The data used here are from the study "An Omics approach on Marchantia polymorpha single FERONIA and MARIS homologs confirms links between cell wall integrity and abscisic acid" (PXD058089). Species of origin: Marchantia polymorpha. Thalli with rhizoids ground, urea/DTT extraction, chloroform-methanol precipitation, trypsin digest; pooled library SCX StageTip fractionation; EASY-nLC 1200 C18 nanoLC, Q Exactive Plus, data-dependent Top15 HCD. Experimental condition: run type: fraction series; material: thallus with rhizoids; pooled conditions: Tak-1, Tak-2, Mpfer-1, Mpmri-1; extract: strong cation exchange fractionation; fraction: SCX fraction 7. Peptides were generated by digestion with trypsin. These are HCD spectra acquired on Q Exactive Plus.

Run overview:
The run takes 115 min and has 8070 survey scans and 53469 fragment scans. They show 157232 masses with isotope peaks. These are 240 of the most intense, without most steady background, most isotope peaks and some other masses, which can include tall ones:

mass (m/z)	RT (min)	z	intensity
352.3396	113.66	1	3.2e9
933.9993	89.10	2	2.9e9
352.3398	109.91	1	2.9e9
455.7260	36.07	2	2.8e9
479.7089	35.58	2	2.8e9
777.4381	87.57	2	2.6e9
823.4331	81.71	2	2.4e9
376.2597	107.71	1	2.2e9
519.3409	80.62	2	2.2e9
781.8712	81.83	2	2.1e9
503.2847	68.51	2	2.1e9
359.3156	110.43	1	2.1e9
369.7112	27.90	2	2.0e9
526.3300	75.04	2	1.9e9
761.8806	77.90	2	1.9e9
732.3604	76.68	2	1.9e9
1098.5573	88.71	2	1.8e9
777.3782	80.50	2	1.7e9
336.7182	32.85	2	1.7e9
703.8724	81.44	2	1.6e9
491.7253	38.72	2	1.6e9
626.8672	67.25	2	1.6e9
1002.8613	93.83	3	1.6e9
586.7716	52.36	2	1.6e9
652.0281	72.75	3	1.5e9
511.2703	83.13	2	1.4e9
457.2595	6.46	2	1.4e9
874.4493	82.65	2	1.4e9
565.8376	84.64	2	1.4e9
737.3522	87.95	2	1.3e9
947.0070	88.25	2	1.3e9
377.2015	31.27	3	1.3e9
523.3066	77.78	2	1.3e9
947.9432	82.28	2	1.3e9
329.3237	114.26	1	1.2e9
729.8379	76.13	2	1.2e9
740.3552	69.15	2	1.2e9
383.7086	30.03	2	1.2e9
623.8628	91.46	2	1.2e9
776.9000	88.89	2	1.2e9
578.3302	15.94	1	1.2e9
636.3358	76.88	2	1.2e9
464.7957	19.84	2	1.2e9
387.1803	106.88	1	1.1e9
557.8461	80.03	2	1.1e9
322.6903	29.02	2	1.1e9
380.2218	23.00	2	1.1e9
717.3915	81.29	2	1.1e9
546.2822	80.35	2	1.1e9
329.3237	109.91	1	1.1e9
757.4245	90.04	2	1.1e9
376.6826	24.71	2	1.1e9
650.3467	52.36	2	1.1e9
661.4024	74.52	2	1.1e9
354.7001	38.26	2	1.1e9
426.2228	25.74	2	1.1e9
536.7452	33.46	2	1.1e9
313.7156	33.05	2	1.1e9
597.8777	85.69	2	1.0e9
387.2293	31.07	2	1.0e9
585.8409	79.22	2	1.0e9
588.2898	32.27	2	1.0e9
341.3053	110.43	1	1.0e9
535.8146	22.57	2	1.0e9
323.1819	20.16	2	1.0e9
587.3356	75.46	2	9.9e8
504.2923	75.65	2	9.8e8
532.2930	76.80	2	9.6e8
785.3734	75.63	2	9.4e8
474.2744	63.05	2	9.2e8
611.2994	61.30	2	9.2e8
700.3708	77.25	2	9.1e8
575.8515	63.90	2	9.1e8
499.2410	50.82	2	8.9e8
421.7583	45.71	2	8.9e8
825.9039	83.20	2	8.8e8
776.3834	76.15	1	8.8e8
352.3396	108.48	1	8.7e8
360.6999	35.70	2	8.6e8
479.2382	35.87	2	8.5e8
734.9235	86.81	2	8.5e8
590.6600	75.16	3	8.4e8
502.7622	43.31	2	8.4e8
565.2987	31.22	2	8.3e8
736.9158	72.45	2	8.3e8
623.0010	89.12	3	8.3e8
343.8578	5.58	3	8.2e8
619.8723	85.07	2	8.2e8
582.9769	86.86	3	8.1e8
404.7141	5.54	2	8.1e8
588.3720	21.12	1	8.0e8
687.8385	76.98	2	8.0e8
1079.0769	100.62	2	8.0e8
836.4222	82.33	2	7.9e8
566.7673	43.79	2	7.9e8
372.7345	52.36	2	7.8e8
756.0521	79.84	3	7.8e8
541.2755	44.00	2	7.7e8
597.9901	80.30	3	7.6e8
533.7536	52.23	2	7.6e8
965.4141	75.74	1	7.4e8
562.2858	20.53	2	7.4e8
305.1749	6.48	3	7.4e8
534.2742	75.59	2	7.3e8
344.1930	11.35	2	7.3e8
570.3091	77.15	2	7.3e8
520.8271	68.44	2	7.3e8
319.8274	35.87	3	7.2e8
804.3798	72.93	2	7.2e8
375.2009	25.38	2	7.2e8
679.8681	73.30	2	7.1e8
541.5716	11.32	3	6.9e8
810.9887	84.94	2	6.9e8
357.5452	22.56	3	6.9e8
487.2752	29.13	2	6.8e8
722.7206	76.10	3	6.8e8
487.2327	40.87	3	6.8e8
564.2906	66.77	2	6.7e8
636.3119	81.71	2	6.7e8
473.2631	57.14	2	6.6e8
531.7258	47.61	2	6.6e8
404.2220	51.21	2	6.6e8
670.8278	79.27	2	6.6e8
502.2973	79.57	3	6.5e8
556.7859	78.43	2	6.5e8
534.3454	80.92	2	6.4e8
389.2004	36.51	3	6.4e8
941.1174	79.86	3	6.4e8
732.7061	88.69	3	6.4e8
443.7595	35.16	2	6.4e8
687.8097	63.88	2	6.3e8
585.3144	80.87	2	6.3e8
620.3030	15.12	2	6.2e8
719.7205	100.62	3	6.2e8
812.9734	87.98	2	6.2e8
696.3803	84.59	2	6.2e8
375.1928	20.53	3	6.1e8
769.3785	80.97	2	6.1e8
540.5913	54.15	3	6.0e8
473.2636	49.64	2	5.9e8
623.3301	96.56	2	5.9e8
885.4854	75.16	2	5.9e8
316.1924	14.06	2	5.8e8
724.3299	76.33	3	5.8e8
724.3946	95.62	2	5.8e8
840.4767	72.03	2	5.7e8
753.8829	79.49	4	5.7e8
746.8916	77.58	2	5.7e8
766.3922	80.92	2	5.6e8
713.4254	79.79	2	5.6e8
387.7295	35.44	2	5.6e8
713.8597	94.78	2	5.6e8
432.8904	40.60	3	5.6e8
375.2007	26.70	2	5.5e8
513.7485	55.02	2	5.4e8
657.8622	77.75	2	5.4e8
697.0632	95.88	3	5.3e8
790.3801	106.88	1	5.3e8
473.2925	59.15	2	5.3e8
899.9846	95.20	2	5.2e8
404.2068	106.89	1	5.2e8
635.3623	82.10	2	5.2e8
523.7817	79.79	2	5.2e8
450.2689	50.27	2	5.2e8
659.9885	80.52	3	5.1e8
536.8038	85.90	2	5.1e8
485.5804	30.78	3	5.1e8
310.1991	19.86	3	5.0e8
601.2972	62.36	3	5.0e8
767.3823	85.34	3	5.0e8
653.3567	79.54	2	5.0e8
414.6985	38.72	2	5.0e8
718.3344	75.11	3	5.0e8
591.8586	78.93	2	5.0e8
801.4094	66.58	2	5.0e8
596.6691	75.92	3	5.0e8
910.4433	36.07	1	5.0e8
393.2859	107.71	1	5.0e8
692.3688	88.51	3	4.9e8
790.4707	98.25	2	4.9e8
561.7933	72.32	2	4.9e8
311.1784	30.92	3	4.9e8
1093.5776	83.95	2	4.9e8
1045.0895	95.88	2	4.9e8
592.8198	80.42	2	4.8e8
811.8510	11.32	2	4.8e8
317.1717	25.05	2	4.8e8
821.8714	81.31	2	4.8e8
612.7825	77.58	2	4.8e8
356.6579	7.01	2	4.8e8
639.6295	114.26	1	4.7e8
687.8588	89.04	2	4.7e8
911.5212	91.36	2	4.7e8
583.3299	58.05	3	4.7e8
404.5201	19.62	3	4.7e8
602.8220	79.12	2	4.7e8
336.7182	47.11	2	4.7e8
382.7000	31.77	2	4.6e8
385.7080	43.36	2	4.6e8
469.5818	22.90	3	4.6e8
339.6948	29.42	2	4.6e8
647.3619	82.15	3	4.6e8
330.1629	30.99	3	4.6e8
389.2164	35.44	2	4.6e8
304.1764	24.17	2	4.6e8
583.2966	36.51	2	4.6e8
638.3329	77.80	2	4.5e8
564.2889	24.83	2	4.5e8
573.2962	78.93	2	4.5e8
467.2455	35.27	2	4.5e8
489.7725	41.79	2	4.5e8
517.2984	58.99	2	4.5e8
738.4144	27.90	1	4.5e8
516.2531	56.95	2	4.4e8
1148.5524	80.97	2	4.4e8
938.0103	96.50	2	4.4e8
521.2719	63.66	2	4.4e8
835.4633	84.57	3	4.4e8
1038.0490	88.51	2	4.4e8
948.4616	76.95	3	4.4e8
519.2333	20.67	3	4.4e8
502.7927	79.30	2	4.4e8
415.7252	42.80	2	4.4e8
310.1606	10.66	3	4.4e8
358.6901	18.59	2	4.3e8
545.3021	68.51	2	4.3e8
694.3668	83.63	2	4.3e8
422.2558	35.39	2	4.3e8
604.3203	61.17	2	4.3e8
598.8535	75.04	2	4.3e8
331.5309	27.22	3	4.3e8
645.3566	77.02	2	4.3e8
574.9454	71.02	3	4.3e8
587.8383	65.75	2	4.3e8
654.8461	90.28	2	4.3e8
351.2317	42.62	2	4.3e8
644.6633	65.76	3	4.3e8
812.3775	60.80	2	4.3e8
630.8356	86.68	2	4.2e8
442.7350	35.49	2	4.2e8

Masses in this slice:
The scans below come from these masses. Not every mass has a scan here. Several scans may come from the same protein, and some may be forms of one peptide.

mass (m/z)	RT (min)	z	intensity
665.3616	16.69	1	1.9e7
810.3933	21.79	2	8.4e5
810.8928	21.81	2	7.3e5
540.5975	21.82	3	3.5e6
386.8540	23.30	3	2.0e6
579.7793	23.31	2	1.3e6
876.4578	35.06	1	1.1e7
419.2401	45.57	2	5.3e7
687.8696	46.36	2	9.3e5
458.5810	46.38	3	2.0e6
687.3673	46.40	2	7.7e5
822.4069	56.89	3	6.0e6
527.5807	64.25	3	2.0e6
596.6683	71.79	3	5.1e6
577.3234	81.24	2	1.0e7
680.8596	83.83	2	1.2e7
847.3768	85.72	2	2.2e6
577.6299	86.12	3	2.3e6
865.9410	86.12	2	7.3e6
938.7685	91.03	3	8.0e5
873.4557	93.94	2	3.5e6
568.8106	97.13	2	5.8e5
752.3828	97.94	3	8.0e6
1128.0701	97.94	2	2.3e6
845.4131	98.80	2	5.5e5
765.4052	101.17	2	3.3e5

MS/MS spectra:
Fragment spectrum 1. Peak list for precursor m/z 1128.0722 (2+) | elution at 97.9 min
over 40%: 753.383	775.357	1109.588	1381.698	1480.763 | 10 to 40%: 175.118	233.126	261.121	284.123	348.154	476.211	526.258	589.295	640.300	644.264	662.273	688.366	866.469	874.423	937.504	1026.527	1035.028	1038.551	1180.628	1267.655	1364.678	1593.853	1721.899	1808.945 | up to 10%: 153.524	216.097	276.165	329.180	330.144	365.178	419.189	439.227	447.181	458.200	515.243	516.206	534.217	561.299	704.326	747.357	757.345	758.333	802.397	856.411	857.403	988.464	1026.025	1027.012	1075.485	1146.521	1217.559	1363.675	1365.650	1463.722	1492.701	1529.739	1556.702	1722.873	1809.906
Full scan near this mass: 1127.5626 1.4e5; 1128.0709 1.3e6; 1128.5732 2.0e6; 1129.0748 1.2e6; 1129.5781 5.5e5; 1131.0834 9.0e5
Matches:
- ADPYSQLVNSAATAILNSYTR (prob. 99%)
Assigned peaks: 175.118 = y1; 276.165 = y2; 439.227 = y3; 526.258 = y4; 640.300 = y5; 753.383 = y6; 866.469 = y7; 937.504 = y8; 1038.551 = y9; 1109.588 = y10; 1180.628 = y11; 1267.655 = y12; 1381.698 = y13; 1480.763 = y14; 1593.853 = y15; 1721.899 = y16; 1808.945 = y17; 1035.028 = y19^2; 284.123 = b3; 447.181 = b4; 534.217 = b5; 662.273 = b6; 775.357 = b7; 874.423 = b8; 988.464 = b9; 1363.675 = y13-H2O; 1364.678 = y13-NH3; 1026.025 = y19-H2O^2; 516.206 = b5-H2O; 644.264 = b6-H2O; 757.345 = b7-H2O; 758.333 = b7-NH3; 856.411 = b8-H2O; 857.403 = b8-NH3; 419.189 = a4; 747.357 = a7; 216.097 = internal SQ; 233.126 = internal PY-CO; 261.121 = internal PY; 329.180 = internal SQL; 330.144 = internal PYS-H2O; 348.154 = internal PYS; 476.211 = internal PYSQ; 589.295 = internal PYSQL; 688.366 = internal PYSQLV; 1026.527 = y19-H2O^2 13C

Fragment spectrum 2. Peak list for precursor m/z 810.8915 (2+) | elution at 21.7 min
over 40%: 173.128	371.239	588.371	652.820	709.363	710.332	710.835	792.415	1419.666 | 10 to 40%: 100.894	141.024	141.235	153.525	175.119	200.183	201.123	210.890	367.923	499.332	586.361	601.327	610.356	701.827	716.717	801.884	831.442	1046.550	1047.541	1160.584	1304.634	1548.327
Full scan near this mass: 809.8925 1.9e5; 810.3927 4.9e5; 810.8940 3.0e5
Matches:
- TVDGSNNTNMSKPVR picked at isotope +1 (prob. 90%)
Assigned peaks: 175.119 = y1; 371.239 = y3; 499.332 = y4; 586.361 = y5; 831.442 = y7; 1046.550 = y9; 1160.584 = y10; 1304.634 = y12; 652.820 = y12^2; 1419.666 = y13; 710.332 = y13^2; 201.123 = b2; 701.827 = y13-NH3^2; 173.128 = a2; 801.884 = precursor-NH3^2; 710.835 = y13^2 13C

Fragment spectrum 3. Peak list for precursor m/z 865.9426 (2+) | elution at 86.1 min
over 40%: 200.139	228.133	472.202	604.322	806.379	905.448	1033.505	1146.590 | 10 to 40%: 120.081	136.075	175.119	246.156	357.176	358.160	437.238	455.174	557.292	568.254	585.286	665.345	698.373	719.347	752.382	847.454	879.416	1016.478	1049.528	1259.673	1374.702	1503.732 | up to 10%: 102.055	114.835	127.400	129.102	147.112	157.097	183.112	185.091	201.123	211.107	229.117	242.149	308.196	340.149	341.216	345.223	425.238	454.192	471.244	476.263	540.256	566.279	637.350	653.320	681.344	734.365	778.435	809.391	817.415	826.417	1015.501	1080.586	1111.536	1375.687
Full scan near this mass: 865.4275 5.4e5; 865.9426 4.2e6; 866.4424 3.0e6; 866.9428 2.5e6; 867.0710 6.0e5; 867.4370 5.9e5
Matches:
- NLEDIIQVSDGAMVAR (prob. 99%)
Assigned peaks: 175.119 = y1; 246.156 = y2; 345.223 = y3; 476.263 = y4; 604.322 = y6; 719.347 = y7; 806.379 = y8; 905.448 = y9; 1033.505 = y10; 1146.590 = y11; 1259.673 = y12; 1374.702 = y13; 1503.732 = y14; 752.382 = y14^2; 228.133 = b2; 357.176 = b3; 472.202 = b4; 585.286 = b5; 698.373 = b6; 1015.501 = y10-H2O; 1016.478 = y10-NH3; 211.107 = b2-NH3; 340.149 = b3-NH3; 454.192 = b4-H2O; 455.174 = b4-NH3; 568.254 = b5-NH3; 681.344 = b6-NH3; 200.139 = a2; 557.292 = a5; 201.123 = internal DI-CO; 229.117 = internal DI; 242.149 = internal IQ; 341.216 = internal IQV; 358.160 = internal LED; 471.244 = internal LEDI; 102.055 = imm. E

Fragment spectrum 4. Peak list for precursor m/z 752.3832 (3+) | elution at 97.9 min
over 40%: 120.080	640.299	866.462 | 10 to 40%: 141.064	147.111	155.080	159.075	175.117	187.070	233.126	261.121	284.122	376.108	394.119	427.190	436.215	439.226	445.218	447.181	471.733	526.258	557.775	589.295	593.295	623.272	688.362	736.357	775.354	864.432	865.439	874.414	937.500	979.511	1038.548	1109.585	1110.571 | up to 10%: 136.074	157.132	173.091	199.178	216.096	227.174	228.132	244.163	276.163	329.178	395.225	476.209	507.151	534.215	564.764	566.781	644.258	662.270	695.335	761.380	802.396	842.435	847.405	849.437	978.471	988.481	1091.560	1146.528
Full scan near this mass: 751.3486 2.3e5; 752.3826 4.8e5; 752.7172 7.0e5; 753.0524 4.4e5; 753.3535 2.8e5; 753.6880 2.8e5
The same neutral mass as scan 1, at another charge and at about the same time. The peaks in common include scan 1's y2, y3, y4, y5, y7, y8, y9 and y10.
Matches:
- ADPYSQLVNSAATAILNSYTR (prob. 99%)
Assigned peaks: 175.117 = y1; 276.163 = y2; 439.226 = y3; 526.258 = y4; 640.299 = y5; 866.462 = y7; 937.500 = y8; 1038.548 = y9; 1109.585 = y10; 187.070 = b2; 284.122 = b3; 447.181 = b4; 534.215 = b5; 662.270 = b6; 775.354 = b7; 874.414 = b8; 1146.528 = b11; 623.272 = y5-NH3; 736.357 = y6-NH3; 849.437 = y7-NH3; 1091.560 = y10-H2O; 644.258 = b6-H2O; 159.075 = a2; 155.080 = internal AT-H2O; 173.091 = internal AT; 199.178 = internal IL-CO; 216.096 = internal SQ; 227.174 = internal IL; 228.132 = internal LN; 233.126 = internal PY-CO; 261.121 = internal PY; 329.178 = internal SQL; 476.209 = internal PYSQ; 589.295 = internal PYSQL; 688.362 = internal PYSQLV; 136.074 = imm. Y

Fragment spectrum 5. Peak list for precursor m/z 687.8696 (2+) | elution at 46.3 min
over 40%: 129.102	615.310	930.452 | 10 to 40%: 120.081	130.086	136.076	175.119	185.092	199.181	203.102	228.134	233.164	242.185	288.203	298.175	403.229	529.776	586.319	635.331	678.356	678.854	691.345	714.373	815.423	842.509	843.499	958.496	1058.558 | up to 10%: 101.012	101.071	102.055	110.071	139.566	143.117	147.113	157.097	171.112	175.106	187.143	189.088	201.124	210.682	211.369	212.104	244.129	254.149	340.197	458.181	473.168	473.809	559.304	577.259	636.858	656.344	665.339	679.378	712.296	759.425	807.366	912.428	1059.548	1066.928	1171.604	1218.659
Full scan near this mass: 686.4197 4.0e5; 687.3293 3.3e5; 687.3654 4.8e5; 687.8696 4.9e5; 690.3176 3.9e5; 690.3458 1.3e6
Matches:
- TTLKDTVPDVER picked at isotope +1 (prob. 99%)
Assigned peaks: 175.119 = y1; 403.229 = y3; 615.310 = y5; 714.373 = y6; 815.423 = y7; 930.452 = y8; 1058.558 = y9; 529.776 = y9^2; 586.319 = y10^2; 203.102 = b2; 559.304 = b5; 759.425 = b7; 185.092 = b2-H2O; 298.175 = b3-H2O; 175.106 = a2; 678.356 = precursor-H2O^2; 678.854 = precursor-NH3^2; 201.124 = internal TV; 242.185 = internal LK; 244.129 = internal KD; 102.055 = imm. E

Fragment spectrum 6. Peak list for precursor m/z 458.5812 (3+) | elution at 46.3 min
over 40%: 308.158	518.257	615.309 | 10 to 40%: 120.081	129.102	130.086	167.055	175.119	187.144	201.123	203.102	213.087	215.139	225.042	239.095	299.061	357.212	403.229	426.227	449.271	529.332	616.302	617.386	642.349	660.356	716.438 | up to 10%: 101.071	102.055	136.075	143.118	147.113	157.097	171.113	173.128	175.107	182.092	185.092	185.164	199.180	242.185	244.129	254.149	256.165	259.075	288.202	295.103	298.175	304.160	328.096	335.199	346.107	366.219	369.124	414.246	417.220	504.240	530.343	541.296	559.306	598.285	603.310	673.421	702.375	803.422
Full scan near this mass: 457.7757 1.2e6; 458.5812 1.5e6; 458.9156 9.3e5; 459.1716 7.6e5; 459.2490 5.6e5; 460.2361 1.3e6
Matches:
- TTLKDTVPDVER (prob. 99%)
Assigned peaks: 175.119 = y1; 304.160 = y2; 403.229 = y3; 518.257 = y4; 615.309 = y5; 308.158 = y5^2; 203.102 = b2; 559.306 = b5; 660.356 = b6; 598.285 = y5-NH3; 185.092 = b2-H2O; 298.175 = b3-H2O; 541.296 = b5-H2O; 642.349 = b6-H2O; 175.107 = a2; 173.128 = internal TV-CO; 187.144 = internal TL-CO; 201.123 = internal TV; 213.087 = internal PD; 215.139 = internal TL; 242.185 = internal LK; 244.129 = internal KD; 357.212 = internal LKD; 102.055 = imm. E

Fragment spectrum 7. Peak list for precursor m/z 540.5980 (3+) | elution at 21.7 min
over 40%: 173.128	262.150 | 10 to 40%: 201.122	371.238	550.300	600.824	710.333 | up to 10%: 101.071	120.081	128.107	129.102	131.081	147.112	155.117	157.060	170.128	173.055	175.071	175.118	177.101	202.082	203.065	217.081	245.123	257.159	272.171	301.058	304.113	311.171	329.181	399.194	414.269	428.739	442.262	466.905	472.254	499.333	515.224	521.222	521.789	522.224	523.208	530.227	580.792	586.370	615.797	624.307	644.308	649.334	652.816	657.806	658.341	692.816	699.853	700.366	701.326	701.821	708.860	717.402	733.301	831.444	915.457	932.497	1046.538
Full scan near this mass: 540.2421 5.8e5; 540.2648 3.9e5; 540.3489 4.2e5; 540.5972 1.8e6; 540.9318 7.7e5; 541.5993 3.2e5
Matches:
- TVDGSNNTNMSKPVR (prob. 99%)
Assigned peaks: 175.118 = y1; 371.238 = y3; 499.333 = y4; 586.370 = y5; 717.402 = y6; 831.444 = y7; 932.497 = y8; 1046.538 = y9; 580.792 = y10^2; 624.307 = y11^2; 652.816 = y12^2; 710.333 = y13^2; 201.122 = b2; 257.159 = y2-NH3; 915.457 = y8-NH3; 615.797 = y11-NH3^2; 644.308 = y12-NH3^2; 701.326 = y13-H2O^2; 701.821 = y13-NH3^2; 173.128 = a2

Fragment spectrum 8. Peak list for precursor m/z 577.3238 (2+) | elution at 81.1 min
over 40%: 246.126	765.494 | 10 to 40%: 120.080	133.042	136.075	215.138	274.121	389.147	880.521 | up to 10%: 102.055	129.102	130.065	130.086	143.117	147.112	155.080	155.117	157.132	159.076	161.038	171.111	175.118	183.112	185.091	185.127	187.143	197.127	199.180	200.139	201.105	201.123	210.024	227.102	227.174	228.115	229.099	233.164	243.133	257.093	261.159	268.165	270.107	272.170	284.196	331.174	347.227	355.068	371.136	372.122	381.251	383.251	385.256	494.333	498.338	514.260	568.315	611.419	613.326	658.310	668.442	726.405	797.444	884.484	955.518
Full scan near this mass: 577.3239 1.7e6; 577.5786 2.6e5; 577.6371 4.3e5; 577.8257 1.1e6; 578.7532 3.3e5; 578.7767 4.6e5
Matches:
- C[+57.0215]IDPGLLLPR (prob. 99%)
Assigned peaks: 175.118 = y1; 272.170 = y2; 385.256 = y3; 498.338 = y4; 611.419 = y5; 668.442 = y6; 765.494 = y7; 383.251 = y7^2; 880.521 = y8; 274.121 = b2; 389.147 = b3; 371.136 = b3-H2O; 133.042 = a1; 246.126 = a2; 568.315 = precursor-H2O^2; 143.117 = internal GL-CO; 155.080 = internal PG; 171.111 = internal GL; 199.180 = internal LL-CO; 227.174 = internal LL; 268.165 = internal PGL; 270.107 = internal DPG; 284.196 = internal GLL; 381.251 = internal PGLL; 494.333 = internal PGLLL

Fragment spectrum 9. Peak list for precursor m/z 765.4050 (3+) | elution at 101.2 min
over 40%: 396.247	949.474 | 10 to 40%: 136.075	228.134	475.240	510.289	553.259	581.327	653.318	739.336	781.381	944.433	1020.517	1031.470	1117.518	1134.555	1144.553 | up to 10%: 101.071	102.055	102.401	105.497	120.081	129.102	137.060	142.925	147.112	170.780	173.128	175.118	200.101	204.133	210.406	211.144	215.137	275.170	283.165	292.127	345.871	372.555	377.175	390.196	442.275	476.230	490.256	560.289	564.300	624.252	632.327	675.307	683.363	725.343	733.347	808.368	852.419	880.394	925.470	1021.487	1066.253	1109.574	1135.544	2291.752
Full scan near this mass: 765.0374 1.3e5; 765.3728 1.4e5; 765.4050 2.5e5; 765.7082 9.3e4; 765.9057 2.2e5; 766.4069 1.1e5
Matches: unidentified

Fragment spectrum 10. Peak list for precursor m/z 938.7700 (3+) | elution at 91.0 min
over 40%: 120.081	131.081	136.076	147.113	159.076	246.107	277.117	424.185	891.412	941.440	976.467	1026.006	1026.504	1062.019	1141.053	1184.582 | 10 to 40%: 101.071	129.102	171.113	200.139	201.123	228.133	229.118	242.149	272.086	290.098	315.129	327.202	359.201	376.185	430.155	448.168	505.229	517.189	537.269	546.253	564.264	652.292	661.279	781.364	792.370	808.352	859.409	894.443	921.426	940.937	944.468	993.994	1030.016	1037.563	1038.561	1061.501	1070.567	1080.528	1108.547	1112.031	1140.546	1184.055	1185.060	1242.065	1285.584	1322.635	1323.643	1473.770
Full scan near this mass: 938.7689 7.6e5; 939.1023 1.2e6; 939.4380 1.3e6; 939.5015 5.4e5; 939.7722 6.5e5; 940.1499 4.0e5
Matches:
- SASSDSGTAVAVAEC[+57.0215]VQHYITAM[+15.9949]DSLK (prob. 99%)
Assigned peaks: 147.113 = y1; 781.364 = y7; 894.443 = y8; 1322.635 = y11; 891.412 = y15^2; 940.937 = y16^2; 976.467 = y17^2; 1026.006 = y18^2; 1061.501 = y19^2; 1112.031 = y20^2; 1140.546 = y21^2; 1184.055 = y22^2; 159.076 = b2; 246.107 = b3; 448.168 = b5; 129.102 = y1-H2O; 859.409 = y15-CH4SO^2; 944.468 = y17-CH4SO^2; 993.994 = y18-CH4SO^2; 1108.547 = y21-CH4SO^2; 315.129 = b4-H2O; 430.155 = b5-H2O; 517.189 = b6-H2O; 131.081 = a2; 242.149 = internal AVA; 272.086 = internal SSD-H2O; 290.098 = internal SSD; 101.071 = imm. Q; 136.076 = imm. Y; 941.440 = y16^2 13C; 1026.504 = y18^2 13C; 1141.053 = y21^2 13C; 1323.643 = y11 13C

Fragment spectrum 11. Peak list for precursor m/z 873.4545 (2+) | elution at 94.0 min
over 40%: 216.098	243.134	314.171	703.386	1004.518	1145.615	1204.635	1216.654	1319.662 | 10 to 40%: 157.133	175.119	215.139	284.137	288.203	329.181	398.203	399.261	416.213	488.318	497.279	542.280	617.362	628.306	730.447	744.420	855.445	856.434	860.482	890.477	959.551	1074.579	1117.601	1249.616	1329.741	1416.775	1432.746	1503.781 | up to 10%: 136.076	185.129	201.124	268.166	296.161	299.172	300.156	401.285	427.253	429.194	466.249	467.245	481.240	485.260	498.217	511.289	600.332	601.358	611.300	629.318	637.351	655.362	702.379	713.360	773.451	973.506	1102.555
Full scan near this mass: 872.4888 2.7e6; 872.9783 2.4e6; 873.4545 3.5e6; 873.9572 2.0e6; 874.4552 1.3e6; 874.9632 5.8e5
Matches:
- IEAIDSLNC[+57.0215]LESIIR (prob. 90%)
Assigned peaks: 175.119 = y1; 288.203 = y2; 401.285 = y3; 488.318 = y4; 617.362 = y5; 730.447 = y6; 890.477 = y7; 1004.518 = y8; 1117.601 = y9; 1204.635 = y10; 1319.662 = y11; 1432.746 = y12; 1503.781 = y13; 243.134 = b2; 314.171 = b3; 427.253 = b4; 542.280 = b5; 629.318 = b6; 856.434 = b8; 600.332 = y5-NH3; 296.161 = b3-H2O; 611.300 = b6-H2O; 215.139 = a2; 399.261 = a4; 157.133 = internal AI-CO; 185.129 = internal AI; 201.124 = internal SL; 300.156 = internal AID
Likely also present: TNLSLAADVSTAAELLR, charge 2, m/z 872.98; its peaks: 216.098 = b2; 329.181 = b3; 416.213 = b4; 773.451 = y7; 860.482 = y8; 959.551 = y9; 1074.579 = y10; 1145.615 = y11; 1216.654 = y12; 1329.741 = y13; 1416.775 = y14

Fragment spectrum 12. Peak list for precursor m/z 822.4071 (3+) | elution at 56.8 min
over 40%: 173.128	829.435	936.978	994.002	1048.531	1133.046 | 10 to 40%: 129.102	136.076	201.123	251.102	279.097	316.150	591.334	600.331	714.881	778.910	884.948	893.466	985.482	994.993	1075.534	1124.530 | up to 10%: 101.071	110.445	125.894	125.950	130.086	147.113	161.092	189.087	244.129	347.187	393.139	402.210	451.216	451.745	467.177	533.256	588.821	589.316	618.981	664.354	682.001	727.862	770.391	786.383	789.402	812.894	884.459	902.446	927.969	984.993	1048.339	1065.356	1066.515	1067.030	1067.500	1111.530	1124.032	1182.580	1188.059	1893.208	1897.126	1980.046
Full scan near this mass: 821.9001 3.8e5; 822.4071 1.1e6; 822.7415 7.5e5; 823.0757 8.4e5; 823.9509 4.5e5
Matches:
- TVDYNSQTQTQPTVVPDRYPR (prob. 99%)
Assigned peaks: 591.334 = y4; 402.210 = y6^2; 451.745 = y7^2; 600.331 = y10^2; 664.354 = y11^2; 714.881 = y12^2; 778.910 = y13^2; 829.435 = y14^2; 893.466 = y15^2; 936.978 = y16^2; 994.002 = y17^2; 1075.534 = y18^2; 1133.046 = y19^2; 1182.580 = y20^2; 201.123 = b2; 316.150 = b3; 786.383 = y6-NH3; 770.391 = y13-NH3^2; 884.948 = y15-NH3^2; 927.969 = y16-H2O^2; 984.993 = y17-H2O^2; 985.482 = y17-NH3^2; 1067.030 = y18-NH3^2; 1124.032 = y19-H2O^2; 1124.530 = y19-NH3^2; 173.128 = a2; 251.102 = internal DY-CO; 279.097 = internal DY; 393.139 = internal DYN; 101.071 = imm. Q; 136.076 = imm. Y

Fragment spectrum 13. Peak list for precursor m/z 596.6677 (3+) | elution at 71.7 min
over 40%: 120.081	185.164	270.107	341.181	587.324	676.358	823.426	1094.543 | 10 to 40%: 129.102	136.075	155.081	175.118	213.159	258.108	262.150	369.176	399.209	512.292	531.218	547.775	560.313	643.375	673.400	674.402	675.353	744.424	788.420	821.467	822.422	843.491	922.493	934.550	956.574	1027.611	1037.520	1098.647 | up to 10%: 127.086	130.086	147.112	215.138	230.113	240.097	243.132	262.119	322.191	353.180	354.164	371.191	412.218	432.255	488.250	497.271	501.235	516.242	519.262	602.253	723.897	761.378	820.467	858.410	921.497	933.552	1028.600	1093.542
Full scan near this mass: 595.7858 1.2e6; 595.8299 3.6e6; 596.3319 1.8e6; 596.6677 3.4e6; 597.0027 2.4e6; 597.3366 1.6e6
Matches:
- VIESFNAALVTPEAAKK (prob. 99%)
Assigned peaks: 147.112 = y1; 643.375 = y6; 322.191 = y6^2; 744.424 = y7; 843.491 = y8; 956.574 = y9; 1027.611 = y10; 1098.647 = y11; 723.897 = y14^2; 788.420 = y15^2; 213.159 = b2; 761.378 = b7; 129.102 = y1-H2O; 130.086 = y1-NH3; 185.164 = a2; 369.176 = internal PEAA; 497.271 = internal PEAAK; 120.081 = imm. F
Likely also present: QELFIQSGLR, charge 2, m/z 595.83; its peaks: 175.118 = y1; 258.108 = b2; 371.191 = b3; 432.255 = y4; 560.313 = y5; 673.400 = y6; 820.467 = y7; 933.552 = y8

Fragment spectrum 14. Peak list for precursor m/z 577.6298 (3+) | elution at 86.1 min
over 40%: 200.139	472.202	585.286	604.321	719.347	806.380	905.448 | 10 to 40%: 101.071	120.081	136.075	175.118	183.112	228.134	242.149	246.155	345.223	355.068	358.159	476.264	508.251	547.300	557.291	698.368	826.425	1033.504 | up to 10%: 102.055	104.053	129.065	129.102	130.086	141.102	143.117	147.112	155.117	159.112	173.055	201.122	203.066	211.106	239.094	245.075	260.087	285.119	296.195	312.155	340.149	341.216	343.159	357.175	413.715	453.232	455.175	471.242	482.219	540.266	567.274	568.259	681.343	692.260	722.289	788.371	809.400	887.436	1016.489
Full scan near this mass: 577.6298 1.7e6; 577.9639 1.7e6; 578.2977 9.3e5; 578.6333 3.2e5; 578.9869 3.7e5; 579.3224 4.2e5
Same neutral mass as scan 3, in a different charge state and at about the same time. Recurring here: that scan's y2, y3, y4, y6, y7, y8, y9 and y10.
Matches:
- NLEDIIQVSDGAMVAR (prob. 99%)
Assigned peaks: 175.118 = y1; 246.155 = y2; 345.223 = y3; 476.264 = y4; 547.300 = y5; 604.321 = y6; 719.347 = y7; 806.380 = y8; 905.448 = y9; 453.232 = y9^2; 1033.504 = y10; 228.134 = b2; 357.175 = b3; 472.202 = b4; 585.286 = b5; 698.368 = b6; 826.425 = b7; 788.371 = y8-H2O; 887.436 = y9-H2O; 508.251 = y10-H2O^2; 211.106 = b2-NH3; 340.149 = b3-NH3; 455.175 = b4-NH3; 567.274 = b5-H2O; 568.259 = b5-NH3; 681.343 = b6-NH3; 809.400 = b7-NH3; 200.139 = a2; 557.291 = a5; 129.065 = internal GA; 173.055 = internal DG; 203.066 = internal SD; 242.149 = internal IQ; 245.075 = internal ED; 260.087 = internal SDG; 341.216 = internal IQV; 358.159 = internal LED; 471.242 = internal LEDI; 101.071 = imm. Q; 102.055 = imm. E; 104.053 = imm. M

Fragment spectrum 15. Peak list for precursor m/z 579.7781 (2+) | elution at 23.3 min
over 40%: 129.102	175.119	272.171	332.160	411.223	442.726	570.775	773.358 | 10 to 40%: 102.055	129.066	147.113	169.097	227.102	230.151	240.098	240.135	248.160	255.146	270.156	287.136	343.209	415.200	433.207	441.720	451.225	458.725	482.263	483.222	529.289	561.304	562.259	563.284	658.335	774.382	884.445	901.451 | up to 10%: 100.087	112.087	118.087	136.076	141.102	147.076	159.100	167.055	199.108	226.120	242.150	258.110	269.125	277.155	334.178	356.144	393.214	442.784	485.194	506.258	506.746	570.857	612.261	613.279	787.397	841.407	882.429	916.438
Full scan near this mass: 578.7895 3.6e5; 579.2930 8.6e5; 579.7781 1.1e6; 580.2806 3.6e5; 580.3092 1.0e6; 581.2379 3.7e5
Matches:
- EQKDEWAPR (prob. 98%)
Assigned peaks: 175.119 = y1; 272.171 = y2; 343.209 = y3; 529.289 = y4; 658.335 = y5; 773.358 = y6; 901.451 = y7; 451.225 = y7^2; 258.110 = b2; 255.146 = y2-NH3; 506.258 = y8-H2O^2; 506.746 = y8-NH3^2; 240.098 = b2-H2O; 483.222 = b4-H2O; 612.261 = b5-H2O; 102.055 = a1; 570.775 = precursor-H2O^2; 112.087 = imm. R-NH3

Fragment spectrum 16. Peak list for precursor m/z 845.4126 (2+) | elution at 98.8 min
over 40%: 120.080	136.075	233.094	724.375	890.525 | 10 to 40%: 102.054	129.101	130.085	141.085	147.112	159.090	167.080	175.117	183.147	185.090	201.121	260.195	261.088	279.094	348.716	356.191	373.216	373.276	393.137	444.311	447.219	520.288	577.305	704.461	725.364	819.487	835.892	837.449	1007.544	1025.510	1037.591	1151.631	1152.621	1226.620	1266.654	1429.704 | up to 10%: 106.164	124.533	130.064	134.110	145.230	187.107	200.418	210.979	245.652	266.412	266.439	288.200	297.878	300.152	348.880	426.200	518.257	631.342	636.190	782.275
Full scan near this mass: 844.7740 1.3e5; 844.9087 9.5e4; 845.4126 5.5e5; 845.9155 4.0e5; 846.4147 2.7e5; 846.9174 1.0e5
Matches:
- EMYDNFADLFAIIK (prob. 99%)
Assigned peaks: 147.112 = y1; 260.195 = y2; 373.276 = y3; 444.311 = y4; 704.461 = y6; 819.487 = y7; 890.525 = y8; 1037.591 = y9; 1151.631 = y10; 1266.654 = y11; 1429.704 = y12; 261.088 = b2; 129.101 = y1-H2O; 130.085 = y1-NH3; 636.190 = b5-NH3; 782.275 = b6-H2O; 102.054 = a1; 233.094 = a2; 279.094 = internal YD; 300.152 = internal ADL; 393.137 = internal YDN; 447.219 = internal FADL; 120.080 = imm. F; 136.075 = imm. Y

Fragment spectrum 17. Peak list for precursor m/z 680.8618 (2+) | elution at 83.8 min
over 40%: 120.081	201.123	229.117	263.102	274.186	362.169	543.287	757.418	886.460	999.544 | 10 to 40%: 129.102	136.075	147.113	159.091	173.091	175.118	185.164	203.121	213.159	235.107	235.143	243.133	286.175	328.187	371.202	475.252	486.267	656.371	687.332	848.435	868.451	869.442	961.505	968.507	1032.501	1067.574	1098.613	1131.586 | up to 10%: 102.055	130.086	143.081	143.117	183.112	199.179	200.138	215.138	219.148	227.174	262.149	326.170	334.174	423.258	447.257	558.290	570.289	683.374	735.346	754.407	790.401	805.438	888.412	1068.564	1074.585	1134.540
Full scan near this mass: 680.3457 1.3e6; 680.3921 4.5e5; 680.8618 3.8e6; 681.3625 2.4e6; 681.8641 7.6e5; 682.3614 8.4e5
Matches:
- FDVLETIGPDVR (prob. 99%)
Assigned peaks: 175.118 = y1; 274.186 = y2; 486.267 = y4; 543.287 = y5; 656.371 = y6; 757.418 = y7; 886.460 = y8; 999.544 = y9; 1098.613 = y10; 263.102 = b2; 362.169 = b3; 475.252 = b4; 371.202 = y3-H2O; 868.451 = y8-H2O; 687.332 = b6-H2O; 235.107 = a2; 334.174 = a3; 447.257 = a4; 185.164 = internal VL-CO; 213.159 = internal VL; 215.138 = internal TI; 243.133 = internal LE; 328.187 = internal DVL; 102.055 = imm. E; 120.081 = imm. F

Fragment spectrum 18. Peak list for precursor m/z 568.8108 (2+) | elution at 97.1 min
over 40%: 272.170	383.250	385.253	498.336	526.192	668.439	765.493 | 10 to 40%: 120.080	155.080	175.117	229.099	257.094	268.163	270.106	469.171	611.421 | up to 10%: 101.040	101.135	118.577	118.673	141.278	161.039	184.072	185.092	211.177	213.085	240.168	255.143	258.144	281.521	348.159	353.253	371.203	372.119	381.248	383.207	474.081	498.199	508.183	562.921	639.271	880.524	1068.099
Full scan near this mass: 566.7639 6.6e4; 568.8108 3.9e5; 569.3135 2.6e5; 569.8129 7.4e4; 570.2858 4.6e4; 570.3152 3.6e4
Against scan 8, this peptide measures about 17.03 Da lighter. Shared peaks include that scan's y2, y3, y4, y5, y6, y7, y7^2 and y8. Shifted by that mass: that scan's b2 to 257.094, b3 to 372.119.
Matches:
- C[+39.9949]IDPGLLLPR (prob. 75%)
Assigned peaks: 175.117 = y1; 272.170 = y2; 385.253 = y3; 498.336 = y4; 611.421 = y5; 668.439 = y6; 765.493 = y7; 383.250 = y7^2; 880.524 = y8; 257.094 = b2; 372.119 = b3; 469.171 = b4; 526.192 = b5; 639.271 = b6; 255.143 = y2-NH3; 508.183 = b5-H2O; 229.099 = a2; 498.199 = a5; 155.080 = internal PG; 185.092 = internal DP-CO; 213.085 = internal DP; 268.163 = internal PGL; 270.106 = internal DPG; 381.248 = internal PGLL

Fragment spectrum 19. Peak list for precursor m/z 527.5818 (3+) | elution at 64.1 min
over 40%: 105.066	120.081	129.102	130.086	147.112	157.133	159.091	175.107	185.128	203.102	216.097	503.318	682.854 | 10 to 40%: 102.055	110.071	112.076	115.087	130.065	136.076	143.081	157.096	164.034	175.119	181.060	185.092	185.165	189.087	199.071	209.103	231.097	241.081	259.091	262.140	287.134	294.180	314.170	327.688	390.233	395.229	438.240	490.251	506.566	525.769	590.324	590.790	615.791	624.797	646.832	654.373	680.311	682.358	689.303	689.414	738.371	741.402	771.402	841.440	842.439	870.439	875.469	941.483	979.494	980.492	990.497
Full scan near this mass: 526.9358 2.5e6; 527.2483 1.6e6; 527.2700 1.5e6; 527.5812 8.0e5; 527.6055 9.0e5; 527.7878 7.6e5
Matches:
- TTEEEDWWLKDK picked at isotope +1 (prob. 99%)
Assigned peaks: 147.112 = y1; 262.140 = y2; 390.233 = y3; 503.318 = y4; 875.469 = y6; 438.240 = y6^2; 990.497 = y7; 624.797 = y9^2; 203.102 = b2; 129.102 = y1-H2O; 130.086 = y1-NH3; 615.791 = y9-H2O^2; 680.311 = y10-H2O^2; 185.092 = b2-H2O; 175.107 = a2; 102.055 = imm. E; 159.091 = imm. W

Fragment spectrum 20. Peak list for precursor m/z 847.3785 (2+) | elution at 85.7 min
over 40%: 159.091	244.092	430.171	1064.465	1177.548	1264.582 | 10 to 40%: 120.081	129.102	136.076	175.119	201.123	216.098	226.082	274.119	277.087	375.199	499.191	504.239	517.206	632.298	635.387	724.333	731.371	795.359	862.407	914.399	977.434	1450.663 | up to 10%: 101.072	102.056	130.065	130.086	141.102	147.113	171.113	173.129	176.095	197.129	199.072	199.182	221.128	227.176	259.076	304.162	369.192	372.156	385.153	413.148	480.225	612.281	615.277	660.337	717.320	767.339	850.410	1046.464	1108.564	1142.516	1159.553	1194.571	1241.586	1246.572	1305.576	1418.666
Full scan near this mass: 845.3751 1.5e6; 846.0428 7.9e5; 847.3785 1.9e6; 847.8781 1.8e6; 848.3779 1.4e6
Matches:
- NEWSLSDMVQEAER (prob. 99%)
Assigned peaks: 175.119 = y1; 304.162 = y2; 375.199 = y3; 504.239 = y4; 632.298 = y5; 731.371 = y6; 862.407 = y7; 977.434 = y8; 1064.465 = y9; 1177.548 = y10; 1264.582 = y11; 1450.663 = y12; 244.092 = b2; 430.171 = b3; 517.206 = b4; 717.320 = b6; 615.277 = y5-NH3; 1046.464 = y9-H2O; 1246.572 = y11-H2O; 226.082 = b2-H2O; 413.148 = b3-NH3; 499.191 = b4-H2O; 612.281 = b5-H2O; 216.098 = a2; 173.129 = internal SL-CO; 201.123 = internal SL; 274.119 = internal WS; 101.072 = imm. Q; 102.056 = imm. E; 159.091 = imm. W

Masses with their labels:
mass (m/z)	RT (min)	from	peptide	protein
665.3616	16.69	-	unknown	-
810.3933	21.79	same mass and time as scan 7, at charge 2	TVDGSNNTNMSKPVR	Uncharacterized protein (A0A176WHX6)
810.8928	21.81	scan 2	TVDGSNNTNMSKPVR picked at isotope +1	Uncharacterized protein (A0A176WHX6)
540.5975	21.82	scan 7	TVDGSNNTNMSKPVR	Uncharacterized protein (A0A176WHX6)
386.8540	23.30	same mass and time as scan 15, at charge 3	EQKDEWAPR	Uncharacterized protein (A0A176WHX6)
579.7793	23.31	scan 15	EQKDEWAPR	Uncharacterized protein (A0A176WHX6)
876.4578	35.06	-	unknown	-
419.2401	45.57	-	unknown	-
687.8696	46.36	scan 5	TTLKDTVPDVER picked at isotope +1	Vacuolar protein sorting-associated protein 28 homolog (A0A176VM22)
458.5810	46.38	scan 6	TTLKDTVPDVER	Vacuolar protein sorting-associated protein 28 homolog (A0A176VM22)
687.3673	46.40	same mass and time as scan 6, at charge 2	TTLKDTVPDVER	Vacuolar protein sorting-associated protein 28 homolog (A0A176VM22)
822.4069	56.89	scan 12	TVDYNSQTQTQPTVVPDRYPR	Uncharacterized protein (A0A176WHB5)
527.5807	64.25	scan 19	TTEEEDWWLKDK picked at isotope +1	Uncharacterized protein (A0A176WHX6)
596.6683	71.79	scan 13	VIESFNAALVTPEAAKK	Uncharacterized protein (A0A176WHB5)
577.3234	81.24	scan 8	C[+57.0215]IDPGLLLPR	Pyruvate kinase (A0A176VLF3)
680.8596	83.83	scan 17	FDVLETIGPDVR	a variant or close relative of Pyruvate kinase (A0A176VLF3)
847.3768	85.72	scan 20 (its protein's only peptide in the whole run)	NEWSLSDMVQEAER	Tyrosinase copper-binding domain-containing protein (A0A176W5U5) (rests on one peptide)
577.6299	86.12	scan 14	NLEDIIQVSDGAMVAR	Pyruvate kinase (A0A176VLF3)
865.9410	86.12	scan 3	NLEDIIQVSDGAMVAR	Pyruvate kinase (A0A176VLF3)
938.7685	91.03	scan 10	SASSDSGTAVAVAEC[+57.0215]VQHYITAM[+15.9949]DSLK	Vacuolar protein sorting-associated protein 28 homolog (A0A176VM22)
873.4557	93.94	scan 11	IEAIDSLNC[+57.0215]LESIIR	a variant or close relative of Pyruvate kinase (A0A176VLF3)
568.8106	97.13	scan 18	C[+39.9949]IDPGLLLPR (uncertain)	Pyruvate kinase (A0A176VLF3), if the peptide is right
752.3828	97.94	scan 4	ADPYSQLVNSAATAILNSYTR	Uncharacterized protein (A0A176WHB5)
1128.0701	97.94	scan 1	ADPYSQLVNSAATAILNSYTR	Uncharacterized protein (A0A176WHB5)
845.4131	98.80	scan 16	EMYDNFADLFAIIK	Vacuolar protein sorting-associated protein 28 homolog (A0A176VM22)
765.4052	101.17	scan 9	unknown	-

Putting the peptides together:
- Scans 1, 4, 12 and 13: 3 peptides of Uncharacterized protein (AXG93_3242s1390, A0A176WHB5). These scans cover residues 227-247, 357-377 and 387-403 of its 429 residues.
- Scans 2, 7, 15 and 19: 3 peptides of Uncharacterized protein (AXG93_4085s1100, A0A176WHX6). These scans cover residues 63-77, 281-289 and 443-454 of its 631 residues.
- Scans 3, 8, 11, 14 and 17: 4 peptides of Pyruvate kinase (AXG93_3833s1110, A0A176VLF3) or of its close relatives. Scan 18 may belong here too.
- Scans 5, 6, 10 and 16: 3 peptides of Vacuolar protein sorting-associated protein 28 homolog (AXG93_4804s1130, A0A176VM22). These scans cover residues 71-84, 119-130 and 159-185 of its 265 residues.